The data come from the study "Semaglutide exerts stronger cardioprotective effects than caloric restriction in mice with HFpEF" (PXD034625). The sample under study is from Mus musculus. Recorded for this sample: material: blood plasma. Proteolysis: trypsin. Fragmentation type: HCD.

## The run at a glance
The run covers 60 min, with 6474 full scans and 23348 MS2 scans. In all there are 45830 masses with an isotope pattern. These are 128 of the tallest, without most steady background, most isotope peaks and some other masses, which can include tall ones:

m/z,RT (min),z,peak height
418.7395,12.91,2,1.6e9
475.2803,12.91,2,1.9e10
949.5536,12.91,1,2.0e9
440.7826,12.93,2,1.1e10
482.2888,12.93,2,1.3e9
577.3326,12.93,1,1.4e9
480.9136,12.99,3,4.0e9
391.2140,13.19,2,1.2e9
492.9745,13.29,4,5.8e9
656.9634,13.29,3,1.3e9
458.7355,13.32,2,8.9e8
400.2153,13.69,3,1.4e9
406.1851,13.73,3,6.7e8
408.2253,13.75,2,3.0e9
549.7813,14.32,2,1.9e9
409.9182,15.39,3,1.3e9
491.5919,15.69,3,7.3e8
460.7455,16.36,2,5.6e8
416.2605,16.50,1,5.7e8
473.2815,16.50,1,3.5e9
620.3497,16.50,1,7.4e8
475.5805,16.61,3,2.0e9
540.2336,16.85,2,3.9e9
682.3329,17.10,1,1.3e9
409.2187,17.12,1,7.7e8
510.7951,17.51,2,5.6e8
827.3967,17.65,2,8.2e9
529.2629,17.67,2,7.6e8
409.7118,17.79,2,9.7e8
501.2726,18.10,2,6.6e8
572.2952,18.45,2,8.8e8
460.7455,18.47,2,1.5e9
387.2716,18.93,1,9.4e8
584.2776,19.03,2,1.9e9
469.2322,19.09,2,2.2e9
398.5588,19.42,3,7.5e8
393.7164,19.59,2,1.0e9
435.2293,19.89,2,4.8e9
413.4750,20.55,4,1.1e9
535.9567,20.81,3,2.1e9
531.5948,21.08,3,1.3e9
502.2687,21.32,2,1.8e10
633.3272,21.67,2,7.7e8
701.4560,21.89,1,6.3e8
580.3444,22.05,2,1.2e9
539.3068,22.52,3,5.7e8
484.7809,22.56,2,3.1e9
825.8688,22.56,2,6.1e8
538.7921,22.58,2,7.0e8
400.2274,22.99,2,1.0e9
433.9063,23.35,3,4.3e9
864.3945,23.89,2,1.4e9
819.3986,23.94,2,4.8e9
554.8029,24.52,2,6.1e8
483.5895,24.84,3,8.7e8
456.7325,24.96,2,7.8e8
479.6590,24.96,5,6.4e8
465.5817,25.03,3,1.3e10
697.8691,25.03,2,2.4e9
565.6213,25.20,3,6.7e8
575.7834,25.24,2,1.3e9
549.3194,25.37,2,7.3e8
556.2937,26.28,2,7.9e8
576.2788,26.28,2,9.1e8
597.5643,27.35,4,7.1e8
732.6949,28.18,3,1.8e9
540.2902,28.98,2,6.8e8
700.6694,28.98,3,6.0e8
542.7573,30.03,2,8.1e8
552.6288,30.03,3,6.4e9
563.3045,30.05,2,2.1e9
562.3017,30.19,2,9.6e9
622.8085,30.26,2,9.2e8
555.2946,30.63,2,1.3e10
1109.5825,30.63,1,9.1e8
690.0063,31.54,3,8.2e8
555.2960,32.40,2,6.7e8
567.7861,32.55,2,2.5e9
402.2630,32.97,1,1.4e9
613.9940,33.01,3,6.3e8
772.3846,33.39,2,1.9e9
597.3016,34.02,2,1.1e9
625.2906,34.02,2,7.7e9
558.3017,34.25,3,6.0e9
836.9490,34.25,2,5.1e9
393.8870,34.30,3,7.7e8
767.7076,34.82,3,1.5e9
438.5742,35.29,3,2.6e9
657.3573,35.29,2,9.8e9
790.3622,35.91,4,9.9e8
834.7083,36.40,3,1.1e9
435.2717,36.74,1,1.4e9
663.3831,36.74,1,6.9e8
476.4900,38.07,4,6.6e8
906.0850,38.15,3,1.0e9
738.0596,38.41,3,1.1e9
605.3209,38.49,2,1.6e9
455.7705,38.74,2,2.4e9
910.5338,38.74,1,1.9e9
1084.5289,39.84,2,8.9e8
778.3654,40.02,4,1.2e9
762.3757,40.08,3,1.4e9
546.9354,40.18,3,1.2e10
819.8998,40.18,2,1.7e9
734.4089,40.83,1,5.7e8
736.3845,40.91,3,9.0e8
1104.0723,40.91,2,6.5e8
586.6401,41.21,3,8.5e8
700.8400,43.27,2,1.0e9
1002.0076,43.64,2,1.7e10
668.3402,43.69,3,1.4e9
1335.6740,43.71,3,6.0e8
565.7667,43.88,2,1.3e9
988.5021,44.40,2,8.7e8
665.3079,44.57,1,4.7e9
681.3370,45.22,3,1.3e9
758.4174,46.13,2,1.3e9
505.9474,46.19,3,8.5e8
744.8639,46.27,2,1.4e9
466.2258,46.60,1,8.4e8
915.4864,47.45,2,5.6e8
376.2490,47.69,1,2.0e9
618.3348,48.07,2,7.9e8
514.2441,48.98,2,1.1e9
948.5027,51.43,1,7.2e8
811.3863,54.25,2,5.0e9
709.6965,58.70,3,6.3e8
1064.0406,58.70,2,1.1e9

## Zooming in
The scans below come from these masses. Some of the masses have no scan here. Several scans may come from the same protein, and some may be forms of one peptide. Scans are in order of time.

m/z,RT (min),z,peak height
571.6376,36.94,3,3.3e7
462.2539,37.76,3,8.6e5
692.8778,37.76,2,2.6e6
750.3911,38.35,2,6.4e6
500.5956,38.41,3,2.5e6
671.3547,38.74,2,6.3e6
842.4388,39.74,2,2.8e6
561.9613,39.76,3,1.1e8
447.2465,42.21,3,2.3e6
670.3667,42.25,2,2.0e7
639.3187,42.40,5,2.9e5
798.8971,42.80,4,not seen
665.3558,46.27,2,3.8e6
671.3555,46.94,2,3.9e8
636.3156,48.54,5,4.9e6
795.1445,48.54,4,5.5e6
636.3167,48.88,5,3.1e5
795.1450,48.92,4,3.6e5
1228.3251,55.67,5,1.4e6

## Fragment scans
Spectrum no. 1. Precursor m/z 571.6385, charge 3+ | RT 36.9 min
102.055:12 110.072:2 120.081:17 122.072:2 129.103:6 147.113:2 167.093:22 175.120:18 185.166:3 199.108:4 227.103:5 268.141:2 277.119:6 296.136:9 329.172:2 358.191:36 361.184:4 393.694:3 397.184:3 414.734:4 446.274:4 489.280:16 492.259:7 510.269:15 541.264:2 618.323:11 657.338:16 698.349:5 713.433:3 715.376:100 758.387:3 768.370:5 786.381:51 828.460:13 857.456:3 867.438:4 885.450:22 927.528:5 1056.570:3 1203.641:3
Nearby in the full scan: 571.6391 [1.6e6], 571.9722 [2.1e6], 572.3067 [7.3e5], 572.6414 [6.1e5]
Rank 1: [Carbamidomethyl]-HTTIFEVLPEKADR
Reliability: toss-up, 50%
Other possibilities: H[Carbamidomethyl]TTIFEVLPEKADR, long shot, 25%
Interpreted peaks (first sequence): {"immonium E": 102.055, "immonium H": 110.072, "immonium F": 120.081, "a1": 167.093, "y1": 175.120, "int. PE-CO": 199.108, "int. PE": 227.103, "a2": 268.141, "int. FE": 277.119, "b2": 296.136, "b5++": 329.172, "y6++": 358.191, "y3": 361.184, "b6++": 393.694, "b3": 397.184, "y7++": 414.734, "y4": 489.280, "b4-H2O": 492.259, "b4": 510.269, "int. PEKAD": 541.264, "y5": 618.323, "b5": 657.338, "y6-NH3": 698.349, "y6": 715.376, "a6": 758.387, "b6-H2O": 768.370, "b6": 786.381, "y7": 828.460, "a7": 857.456, "b7-H2O": 867.438, "b7": 885.450, "y8": 927.528, "y9": 1056.570, "y10": 1203.641}

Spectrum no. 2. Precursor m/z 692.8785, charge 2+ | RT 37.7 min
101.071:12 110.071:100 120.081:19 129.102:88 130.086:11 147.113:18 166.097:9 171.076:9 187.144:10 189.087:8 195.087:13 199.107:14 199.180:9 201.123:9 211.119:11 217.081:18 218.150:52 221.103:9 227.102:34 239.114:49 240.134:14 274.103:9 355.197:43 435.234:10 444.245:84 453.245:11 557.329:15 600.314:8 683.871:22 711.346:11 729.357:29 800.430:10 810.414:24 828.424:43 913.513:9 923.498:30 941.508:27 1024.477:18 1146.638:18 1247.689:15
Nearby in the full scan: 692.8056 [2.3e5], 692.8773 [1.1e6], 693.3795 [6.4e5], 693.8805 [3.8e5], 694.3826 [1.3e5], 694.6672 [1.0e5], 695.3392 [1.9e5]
Rank 1: HTTIFEVLPEKA
Reliability: near certain, 99%
Interpreted peaks: {"immonium H": 110.071, "immonium F": 120.081, "int. PE-CO": 199.107, "y2-NH3": 201.123, "a2": 211.119, "y2": 218.150, "b2-H2O": 221.103, "int. PE": 227.102, "b2": 239.114, "int. PEK": 355.197, "b4-H2O": 435.234, "y4": 444.245, "b4": 453.245, "y5": 557.329, "b5": 600.314, "parent-H2O++": 683.871, "b6-H2O": 711.346, "b6": 729.357, "a7": 800.430, "b7-H2O": 810.414, "b7": 828.424, "a8": 913.513, "b8-H2O": 923.498, "b8": 941.508, "y10": 1146.638, "y11": 1247.689}

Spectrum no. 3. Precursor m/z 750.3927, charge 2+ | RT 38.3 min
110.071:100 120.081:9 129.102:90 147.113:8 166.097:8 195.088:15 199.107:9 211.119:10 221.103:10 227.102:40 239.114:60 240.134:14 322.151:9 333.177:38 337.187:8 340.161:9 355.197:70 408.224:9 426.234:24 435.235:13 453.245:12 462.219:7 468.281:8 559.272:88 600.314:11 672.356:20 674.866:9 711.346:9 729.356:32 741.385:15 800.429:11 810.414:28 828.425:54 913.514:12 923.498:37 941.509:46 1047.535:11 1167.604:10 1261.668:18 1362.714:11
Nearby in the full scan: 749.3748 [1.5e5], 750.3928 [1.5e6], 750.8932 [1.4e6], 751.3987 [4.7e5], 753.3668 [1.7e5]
Against scan 2, this peptide measures about 115.03 Da heavier. Shared peaks include scan 2's b2, b4, b5, b6, b7 and b8. Shifted by that mass: that scan's y2 to 333.177 (y3 here), y4 to 559.272 (y5 here), y5 to 672.356 (y6 here), y10 to 1261.668 (y11 here), y11 to 1362.714 (y12 here).
Rank 1: HTTIFEVLPEKAD
Reliability: near certain, 99%
Interpreted peaks: {"immonium H": 110.071, "immonium F": 120.081, "int. PE-CO": 199.107, "a2": 211.119, "b2-H2O": 221.103, "int. PE": 227.102, "b2": 239.114, "b3-H2O": 322.151, "y3": 333.177, "int. PEK-H2O": 337.187, "b3": 340.161, "int. PEK": 355.197, "int. PEKA": 426.234, "b4-H2O": 435.235, "b4": 453.245, "y4": 462.219, "int. LPEK": 468.281, "y5": 559.272, "b5": 600.314, "y6": 672.356, "b12-H2O++": 674.866, "b6-H2O": 711.346, "b6": 729.356, "parent-H2O++": 741.385, "a7": 800.429, "b7-H2O": 810.414, "b7": 828.425, "a8": 913.514, "b8-H2O": 923.498, "b8": 941.509, "y9": 1047.535, "b10": 1167.604, "y11": 1261.668, "y12": 1362.714}

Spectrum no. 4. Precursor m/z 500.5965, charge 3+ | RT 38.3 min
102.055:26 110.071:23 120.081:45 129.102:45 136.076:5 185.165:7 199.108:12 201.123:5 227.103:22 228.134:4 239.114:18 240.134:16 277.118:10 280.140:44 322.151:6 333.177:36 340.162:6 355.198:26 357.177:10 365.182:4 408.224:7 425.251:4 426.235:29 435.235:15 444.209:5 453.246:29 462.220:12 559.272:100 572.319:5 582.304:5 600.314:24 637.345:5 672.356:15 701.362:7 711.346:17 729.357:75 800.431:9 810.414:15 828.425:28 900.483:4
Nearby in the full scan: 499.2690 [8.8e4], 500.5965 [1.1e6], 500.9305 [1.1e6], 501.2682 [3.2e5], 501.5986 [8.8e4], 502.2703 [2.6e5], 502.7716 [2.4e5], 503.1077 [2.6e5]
Same neutral mass as scan 3, at another charge and at about the same time. Shared peaks include scan 3's b4, b5, b6, b7, y3, y4, y5 and y6.
Rank 1: HTTIFEVLPEKAD
Reliability: near certain, 99%
Interpreted peaks: {"immonium E": 102.055, "immonium H": 110.071, "immonium F": 120.081, "int. PE-CO": 199.108, "int. PE": 227.103, "b2": 239.114, "int. FE": 277.118, "y5++": 280.140, "b3-H2O": 322.151, "y3": 333.177, "b3": 340.162, "int. PEK": 355.198, "b6++": 365.182, "a4": 425.251, "int. PEKA": 426.235, "b4-H2O": 435.235, "y4-H2O": 444.209, "b4": 453.246, "y4": 462.220, "y5": 559.272, "a5": 572.319, "b5-H2O": 582.304, "b5": 600.314, "y6": 672.356, "a6": 701.362, "b6-H2O": 711.346, "b6": 729.357, "a7": 800.431, "b7-H2O": 810.414, "b7": 828.425}

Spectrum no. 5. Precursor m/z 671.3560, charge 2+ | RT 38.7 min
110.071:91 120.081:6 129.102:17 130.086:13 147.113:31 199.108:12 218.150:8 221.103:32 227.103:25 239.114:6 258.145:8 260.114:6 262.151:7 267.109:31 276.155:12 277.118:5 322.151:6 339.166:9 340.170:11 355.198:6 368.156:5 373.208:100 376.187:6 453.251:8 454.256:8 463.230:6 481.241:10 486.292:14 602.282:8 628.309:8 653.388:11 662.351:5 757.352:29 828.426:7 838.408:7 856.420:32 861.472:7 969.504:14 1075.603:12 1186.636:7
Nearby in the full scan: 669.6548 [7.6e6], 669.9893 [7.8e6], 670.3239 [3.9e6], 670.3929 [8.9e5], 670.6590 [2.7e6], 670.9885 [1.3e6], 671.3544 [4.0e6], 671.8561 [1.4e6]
Rank 1: HT[Formyl]TIFEVLPEK
Reliability: toss-up, 55%
Other possibilities: [Formyl]-HTTIFEVLPEK, long shot, 25%; HTT[Formyl]IFEVLPEK, long shot, 10%
Interpreted peaks (first sequence): {"immonium H": 110.071, "immonium F": 120.081, "y1-H2O": 129.102, "y1-NH3": 130.086, "y1": 147.113, "int. PE-CO": 199.108, "int. PE": 227.103, "a2": 239.114, "y2-H2O": 258.145, "b2": 267.109, "y2": 276.155, "int. FE": 277.118, "y3-H2O": 355.198, "b3": 368.156, "y3": 373.208, "int. FEV": 376.187, "b4-H2O": 463.230, "b4": 481.241, "y4": 486.292, "b5": 628.309, "parent-H2O++": 662.351, "b6": 757.352, "a7": 828.426, "b7-H2O": 838.408, "b7": 856.420, "y7": 861.472, "b8": 969.504, "y9": 1075.603, "y10-H2O": 1186.636}

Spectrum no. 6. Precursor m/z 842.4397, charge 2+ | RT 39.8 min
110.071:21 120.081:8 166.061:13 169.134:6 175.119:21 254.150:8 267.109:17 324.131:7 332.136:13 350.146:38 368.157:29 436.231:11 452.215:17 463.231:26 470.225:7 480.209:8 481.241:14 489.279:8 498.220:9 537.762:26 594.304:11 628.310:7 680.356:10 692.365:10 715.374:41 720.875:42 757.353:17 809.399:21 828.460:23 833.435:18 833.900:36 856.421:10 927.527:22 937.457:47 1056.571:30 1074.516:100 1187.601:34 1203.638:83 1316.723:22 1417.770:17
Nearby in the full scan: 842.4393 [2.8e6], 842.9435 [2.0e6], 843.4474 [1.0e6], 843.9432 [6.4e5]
Rank 1: [Formyl]-HTTIFEVLPEKADR
Reliability: very likely, 85%
Interpreted peaks: {"immonium H": 110.071, "immonium F": 120.081, "b1": 166.061, "y1": 175.119, "b2": 267.109, "b3-H2O": 350.146, "b3": 368.157, "b4-H2O": 463.231, "b4": 481.241, "y4": 489.279, "b5": 628.310, "y6": 715.374, "b6": 757.353, "y7": 828.460, "parent-H2O++": 833.435, "b7": 856.421, "y8": 927.527, "y9": 1056.571, "y10": 1203.638, "y11": 1316.723, "y12": 1417.770}

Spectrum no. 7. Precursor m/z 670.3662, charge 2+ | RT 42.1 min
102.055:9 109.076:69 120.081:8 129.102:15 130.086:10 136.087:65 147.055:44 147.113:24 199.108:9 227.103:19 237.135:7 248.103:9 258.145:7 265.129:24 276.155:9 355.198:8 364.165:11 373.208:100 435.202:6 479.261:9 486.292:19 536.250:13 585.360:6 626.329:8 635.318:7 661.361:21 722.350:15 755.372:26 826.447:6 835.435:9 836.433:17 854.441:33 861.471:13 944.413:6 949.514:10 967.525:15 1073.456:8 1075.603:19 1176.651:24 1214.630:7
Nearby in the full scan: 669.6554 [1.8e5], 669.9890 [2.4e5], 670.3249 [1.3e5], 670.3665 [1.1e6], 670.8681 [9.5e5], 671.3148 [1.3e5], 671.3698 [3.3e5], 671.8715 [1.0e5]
Rank 1: [Delta:H(2)C(2)]-HTTIFEVLPEK
Reliability: likely, 70%
Interpreted peaks: {"immonium E": 102.055, "immonium F": 120.081, "y1-H2O": 129.102, "y1-NH3": 130.086, "a1": 136.087, "y1": 147.113, "int. PE-CO": 199.108, "int. PE": 227.103, "a2": 237.135, "y2-H2O": 258.145, "b2": 265.129, "y2": 276.155, "y3-H2O": 355.198, "y3": 373.208, "b4": 479.261, "y4": 486.292, "y5": 585.360, "b5": 626.329, "parent-H2O++": 661.361, "b6": 755.372, "a7": 826.447, "b7-H2O": 836.433, "b7": 854.441, "y7": 861.471, "b8-H2O": 949.514, "b8": 967.525, "y9": 1075.603, "y10": 1176.651}

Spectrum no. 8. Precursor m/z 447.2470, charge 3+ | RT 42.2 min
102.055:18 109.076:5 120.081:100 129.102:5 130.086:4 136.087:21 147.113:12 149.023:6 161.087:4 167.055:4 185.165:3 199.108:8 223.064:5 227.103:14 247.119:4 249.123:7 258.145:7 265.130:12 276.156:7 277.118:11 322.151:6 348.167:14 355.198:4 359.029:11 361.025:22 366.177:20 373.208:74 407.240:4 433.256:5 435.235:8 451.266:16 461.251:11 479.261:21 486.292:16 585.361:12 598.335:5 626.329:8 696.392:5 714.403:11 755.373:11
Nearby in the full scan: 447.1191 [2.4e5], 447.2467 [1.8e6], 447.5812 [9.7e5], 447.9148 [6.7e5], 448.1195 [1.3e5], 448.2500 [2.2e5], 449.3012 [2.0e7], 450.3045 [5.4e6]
Rank 1: [Delta:H(2)C(2)]-HTTIFEVLPEK
Reliability: very likely, 85%
Interpreted peaks: {"immonium E": 102.055, "immonium F": 120.081, "y1-H2O": 129.102, "y1-NH3": 130.086, "a1": 136.087, "y1": 147.113, "int. PE-CO": 199.108, "int. PE": 227.103, "b2-H2O": 247.119, "int. FE-CO": 249.123, "y2-H2O": 258.145, "b2": 265.130, "y2": 276.156, "int. FE": 277.118, "b3-H2O": 348.167, "y3-H2O": 355.198, "b3": 366.177, "y3": 373.208, "a4": 451.266, "b4-H2O": 461.251, "b4": 479.261, "y4": 486.292, "y5": 585.361, "a5": 598.335, "b5": 626.329, "y6-H2O": 696.392, "y6": 714.403, "b6": 755.373}

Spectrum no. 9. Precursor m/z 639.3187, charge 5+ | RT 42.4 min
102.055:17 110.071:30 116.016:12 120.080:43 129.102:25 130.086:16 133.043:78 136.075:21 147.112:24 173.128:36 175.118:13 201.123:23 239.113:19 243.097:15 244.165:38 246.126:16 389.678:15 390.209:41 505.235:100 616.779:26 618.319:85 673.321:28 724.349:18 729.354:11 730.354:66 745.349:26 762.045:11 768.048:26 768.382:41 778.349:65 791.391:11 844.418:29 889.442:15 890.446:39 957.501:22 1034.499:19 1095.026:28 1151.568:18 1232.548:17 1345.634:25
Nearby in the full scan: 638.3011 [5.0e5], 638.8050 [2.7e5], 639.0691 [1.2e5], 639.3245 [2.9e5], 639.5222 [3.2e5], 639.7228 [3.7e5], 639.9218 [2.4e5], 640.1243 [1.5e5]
Rank 1: no peptide assigned

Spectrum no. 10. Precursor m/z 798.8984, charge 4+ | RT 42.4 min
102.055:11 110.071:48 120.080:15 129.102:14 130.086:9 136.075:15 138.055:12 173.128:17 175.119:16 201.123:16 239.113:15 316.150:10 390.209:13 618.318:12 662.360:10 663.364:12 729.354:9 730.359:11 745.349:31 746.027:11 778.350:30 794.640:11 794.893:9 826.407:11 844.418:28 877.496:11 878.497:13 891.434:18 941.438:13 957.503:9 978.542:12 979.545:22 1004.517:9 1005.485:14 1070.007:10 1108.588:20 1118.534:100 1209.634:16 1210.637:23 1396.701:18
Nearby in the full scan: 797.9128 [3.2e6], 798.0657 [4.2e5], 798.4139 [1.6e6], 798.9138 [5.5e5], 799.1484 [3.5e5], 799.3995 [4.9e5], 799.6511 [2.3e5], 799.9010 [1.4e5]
Rank 1: not identified

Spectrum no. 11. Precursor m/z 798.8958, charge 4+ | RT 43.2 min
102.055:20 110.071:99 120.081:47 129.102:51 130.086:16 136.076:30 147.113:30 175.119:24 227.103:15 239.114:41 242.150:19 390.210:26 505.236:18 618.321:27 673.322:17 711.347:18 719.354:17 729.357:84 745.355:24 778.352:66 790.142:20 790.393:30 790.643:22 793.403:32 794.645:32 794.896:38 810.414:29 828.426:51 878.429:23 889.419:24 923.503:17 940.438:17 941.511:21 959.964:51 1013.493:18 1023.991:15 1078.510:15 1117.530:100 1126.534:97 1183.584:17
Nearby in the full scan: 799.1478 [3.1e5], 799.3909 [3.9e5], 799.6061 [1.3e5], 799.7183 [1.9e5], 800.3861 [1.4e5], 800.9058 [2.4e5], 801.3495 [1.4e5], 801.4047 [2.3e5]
Rank 1: HTTIFEVLP[Oxidation]EKADRDQYELLC[Carbamidomethyl]LDNTR
Reliability: long shot, 25%
Interpreted peaks: {"immonium E": 102.055, "immonium H": 110.071, "immonium F": 120.081, "immonium Y": 136.076, "y1": 175.119, "b2": 239.114, "y3": 390.210, "y4": 505.236, "y5": 618.321, "b6-H2O": 711.347, "b6": 729.357, "y6": 778.352, "parent-NH3++++": 794.645, "parent-NH3++++ isotope": 794.896, "b7-H2O": 810.414, "b7": 828.426, "b8-H2O": 923.503, "b8": 941.511, "y18-H2O++": 1117.530, "y18++": 1126.534}

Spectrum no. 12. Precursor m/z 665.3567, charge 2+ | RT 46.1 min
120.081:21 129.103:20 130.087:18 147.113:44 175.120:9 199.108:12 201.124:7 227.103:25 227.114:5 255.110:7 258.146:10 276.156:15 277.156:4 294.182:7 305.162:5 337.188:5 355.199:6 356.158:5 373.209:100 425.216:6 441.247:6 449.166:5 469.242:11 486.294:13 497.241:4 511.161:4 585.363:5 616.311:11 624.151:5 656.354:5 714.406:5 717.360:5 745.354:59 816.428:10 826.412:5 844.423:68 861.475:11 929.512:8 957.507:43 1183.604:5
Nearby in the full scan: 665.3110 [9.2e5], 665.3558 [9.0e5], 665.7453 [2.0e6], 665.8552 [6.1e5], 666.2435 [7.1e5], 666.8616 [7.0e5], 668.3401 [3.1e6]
Relative to scan 8, the neutral mass is about 10.02 Da lighter. The peaks in common include scan 8's y1, y2, y3, y4, y5 and y6. Moved by the same mass: that scan's b2 to 255.110, b3 to 356.158, b4 to 469.242, b5 to 616.311, b6 to 745.354.
Rank 1: H[Oxidation]TTIFEVLPEK
Reliability: likely, 70%
Interpreted peaks: {"immonium F": 120.081, "y1-H2O": 129.103, "y1-NH3": 130.087, "y1": 147.113, "int. PE-CO": 199.108, "int. PE": 227.103, "a2": 227.114, "b2": 255.110, "y2-H2O": 258.146, "y2": 276.156, "y3-H2O": 355.199, "b3": 356.158, "y3": 373.209, "a4": 441.247, "b4": 469.242, "y4": 486.294, "y5": 585.363, "b5": 616.311, "parent-H2O++": 656.354, "y6": 714.406, "a6": 717.360, "b6": 745.354, "a7": 816.428, "b7-H2O": 826.412, "b7": 844.423, "y7": 861.475, "a8": 929.512, "b8": 957.507, "b10": 1183.604}

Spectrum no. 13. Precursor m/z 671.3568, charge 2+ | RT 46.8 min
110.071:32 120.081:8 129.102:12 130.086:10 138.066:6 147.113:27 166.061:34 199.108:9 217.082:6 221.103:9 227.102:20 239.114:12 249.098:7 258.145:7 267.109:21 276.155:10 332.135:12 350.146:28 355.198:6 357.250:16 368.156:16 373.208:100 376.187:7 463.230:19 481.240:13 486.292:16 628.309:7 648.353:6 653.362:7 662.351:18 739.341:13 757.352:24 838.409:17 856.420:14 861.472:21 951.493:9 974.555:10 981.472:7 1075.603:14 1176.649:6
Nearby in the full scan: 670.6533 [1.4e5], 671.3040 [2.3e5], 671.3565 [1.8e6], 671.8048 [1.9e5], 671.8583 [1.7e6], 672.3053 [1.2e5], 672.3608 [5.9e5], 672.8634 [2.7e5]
Relative to scan 6, the neutral mass is about 342.17 Da lighter. Shared peaks include scan 6's b1, b2, b3, b4, b5, b6 and b7. Shifted by that mass: scan 6's y4 to 147.113 (y1 here), y6 to 373.208 (y3 here), y7 to 486.292 (y4 here), y10 to 861.472 (y7 here), y11 to 974.555 (y8 here).
Rank 1: [Formyl]-HTTIFEVLPEK
Reliability: very likely, 90%
Interpreted peaks: {"immonium H": 110.071, "immonium F": 120.081, "y1-H2O": 129.102, "y1-NH3": 130.086, "a1": 138.066, "y1": 147.113, "b1": 166.061, "int. PE-CO": 199.108, "int. PE": 227.102, "a2": 239.114, "b2-H2O": 249.098, "y2-H2O": 258.145, "b2": 267.109, "y2": 276.155, "b3-H2O": 350.146, "y3-H2O": 355.198, "b3": 368.156, "y3": 373.208, "int. FEV": 376.187, "b4-H2O": 463.230, "b4": 481.240, "y4": 486.292, "b5": 628.309, "parent-H2O++": 662.351, "b6-H2O": 739.341, "b6": 757.352, "b7-H2O": 838.409, "b7": 856.420, "y7": 861.472, "b8-H2O": 951.493, "y8": 974.555, "y9": 1075.603, "y10": 1176.649}

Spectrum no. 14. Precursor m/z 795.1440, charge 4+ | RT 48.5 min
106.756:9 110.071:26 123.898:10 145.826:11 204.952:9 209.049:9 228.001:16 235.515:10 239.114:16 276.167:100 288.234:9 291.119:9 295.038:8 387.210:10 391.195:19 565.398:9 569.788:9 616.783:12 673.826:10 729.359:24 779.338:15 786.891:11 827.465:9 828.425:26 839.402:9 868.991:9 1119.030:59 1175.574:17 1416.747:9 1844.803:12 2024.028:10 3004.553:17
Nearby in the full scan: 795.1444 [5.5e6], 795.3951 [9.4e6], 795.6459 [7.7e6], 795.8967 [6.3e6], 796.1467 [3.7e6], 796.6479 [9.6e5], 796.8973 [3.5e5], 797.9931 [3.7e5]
Against scan 3, this peptide measures about 1677.78 Da heavier. Shared peaks include that scan's b2, b6 and b7.
Rank 1: HTTIFEVLPEKADRDQYELLC[Carbamidomethyl]LDN[Deamidated]TR
Reliability: very likely, 90%
Interpreted peaks: {"immonium H": 110.071, "b2": 239.114, "y2": 276.167, "int. LLC[Carbamidomethyl]": 387.210, "y3": 391.195, "b6": 729.359, "y6": 779.338, "b7": 828.425, "y18++": 1119.030, "y19++": 1175.574}

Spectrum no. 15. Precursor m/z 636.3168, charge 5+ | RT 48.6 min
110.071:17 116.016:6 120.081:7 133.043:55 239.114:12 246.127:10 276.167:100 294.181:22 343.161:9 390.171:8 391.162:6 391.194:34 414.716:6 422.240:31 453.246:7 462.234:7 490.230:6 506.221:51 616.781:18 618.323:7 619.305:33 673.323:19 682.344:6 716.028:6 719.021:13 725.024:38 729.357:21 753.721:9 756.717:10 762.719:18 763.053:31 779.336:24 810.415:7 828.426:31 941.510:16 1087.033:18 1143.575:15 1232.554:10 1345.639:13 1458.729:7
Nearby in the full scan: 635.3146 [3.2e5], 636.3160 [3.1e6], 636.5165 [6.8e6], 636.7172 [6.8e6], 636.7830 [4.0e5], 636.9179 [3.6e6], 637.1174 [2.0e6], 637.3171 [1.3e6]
Same neutral mass as scan 14, at another charge and at about the same time. The peaks in common include scan 14's b2, b6, b7, y2, y3 and y6.
Rank 1: HTTIFEVLPEKADRDQYELLC[Carbamidomethyl]LDN[Deamidated]TR
Reliability: very likely, 90%
Interpreted peaks: {"immonium H": 110.071, "immonium F": 120.081, "immonium C(cam)": 133.043, "b2": 239.114, "y2": 276.167, "y6++": 390.171, "y3": 391.194, "b7++": 414.716, "b4": 453.246, "y4": 506.221, "y5": 619.305, "b18+++": 725.024, "b6": 729.357, "b19+++": 762.719, "b19+++ isotope": 763.053, "y6": 779.336, "b7-H2O": 810.415, "b7": 828.426, "b8": 941.510, "b18++": 1087.033, "b19++": 1143.575}

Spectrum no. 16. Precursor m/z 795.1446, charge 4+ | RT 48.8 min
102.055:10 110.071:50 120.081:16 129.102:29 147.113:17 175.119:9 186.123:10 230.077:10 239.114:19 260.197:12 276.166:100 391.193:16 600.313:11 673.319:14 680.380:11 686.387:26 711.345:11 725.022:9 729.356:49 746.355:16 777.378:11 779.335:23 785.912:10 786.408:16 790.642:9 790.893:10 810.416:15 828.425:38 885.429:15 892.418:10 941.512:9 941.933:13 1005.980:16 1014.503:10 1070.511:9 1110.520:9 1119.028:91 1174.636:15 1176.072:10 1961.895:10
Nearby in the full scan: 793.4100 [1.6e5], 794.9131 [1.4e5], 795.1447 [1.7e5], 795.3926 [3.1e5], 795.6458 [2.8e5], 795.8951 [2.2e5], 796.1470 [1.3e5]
The same neutral mass as scan 15, at another charge and at about the same time. The peaks in common include that scan's b2, b6, b7, b8, b18+++, y2, y3 and y6.
Rank 1: HTTIFEVLPEKADRDQYELLC[Carbamidomethyl]LDN[Deamidated]TR
Reliability: near certain, 99%
Interpreted peaks: {"immonium E": 102.055, "immonium H": 110.071, "immonium F": 120.081, "y1": 175.119, "b2": 239.114, "y2": 276.166, "y3": 391.193, "b5": 600.313, "b6-H2O": 711.345, "b18+++": 725.022, "b6": 729.356, "y18+++": 746.355, "y6": 779.335, "parent-H2O++++": 790.642, "parent-NH3++++": 790.893, "b7-H2O": 810.416, "b7": 828.425, "y7": 892.418, "b8": 941.512, "y15++": 941.933, "y16++": 1005.980, "y17++": 1070.511, "y18-NH3++": 1110.520, "y18++": 1119.028}

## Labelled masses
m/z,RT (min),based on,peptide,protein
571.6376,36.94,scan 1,[Carbamidomethyl]-HTTIFEVLPEKADR (only a guess),"Tf, if the peptide is right"
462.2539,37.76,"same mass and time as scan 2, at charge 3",HTTIFEVLPEKA,Tf
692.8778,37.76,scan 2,HTTIFEVLPEKA,Tf
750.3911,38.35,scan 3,HTTIFEVLPEKAD,Tf
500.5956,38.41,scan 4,HTTIFEVLPEKAD,Tf
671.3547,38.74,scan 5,HT[Formyl]TIFEVLPEK (site uncertain),Tf
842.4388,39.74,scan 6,[Formyl]-HTTIFEVLPEKADR,Tf
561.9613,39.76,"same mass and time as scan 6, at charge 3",[Formyl]-HTTIFEVLPEKADR,Tf
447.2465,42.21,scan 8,[Delta:H(2)C(2)]-HTTIFEVLPEK,Tf
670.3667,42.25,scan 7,[Delta:H(2)C(2)]-HTTIFEVLPEK (uncertain),"Tf, if the peptide is right"
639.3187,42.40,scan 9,unknown,-
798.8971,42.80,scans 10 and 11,HTTIFEVLP[Oxidation]EKADRDQYELLC[Carbamidomethyl]LDNTR (only a guess),"Tf, if the peptide is right"
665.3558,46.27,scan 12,H[Oxidation]TTIFEVLPEK (uncertain),"Tf, if the peptide is right"
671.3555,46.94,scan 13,[Formyl]-HTTIFEVLPEK,Tf
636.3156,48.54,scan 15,HTTIFEVLPEKADRDQYELLC[Carbamidomethyl]LDN[Deamidated]TR,Tf
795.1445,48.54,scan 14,HTTIFEVLPEKADRDQYELLC[Carbamidomethyl]LDN[Deamidated]TR,Tf
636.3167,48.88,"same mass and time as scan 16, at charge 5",HTTIFEVLPEKADRDQYELLC[Carbamidomethyl]LDN[Deamidated]TR,Tf
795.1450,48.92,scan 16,HTTIFEVLPEKADRDQYELLC[Carbamidomethyl]LDN[Deamidated]TR,Tf
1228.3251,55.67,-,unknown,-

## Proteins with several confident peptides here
- Scans 2, 3, 4, 5, 6, 8, 13, 14, 15 and 16: 5 peptides of Serotransferrin (Tf, Q921I1). These scans cover residues 226-251 of its 697 residues. Scans 1, 7, 11 and 12 may belong here too.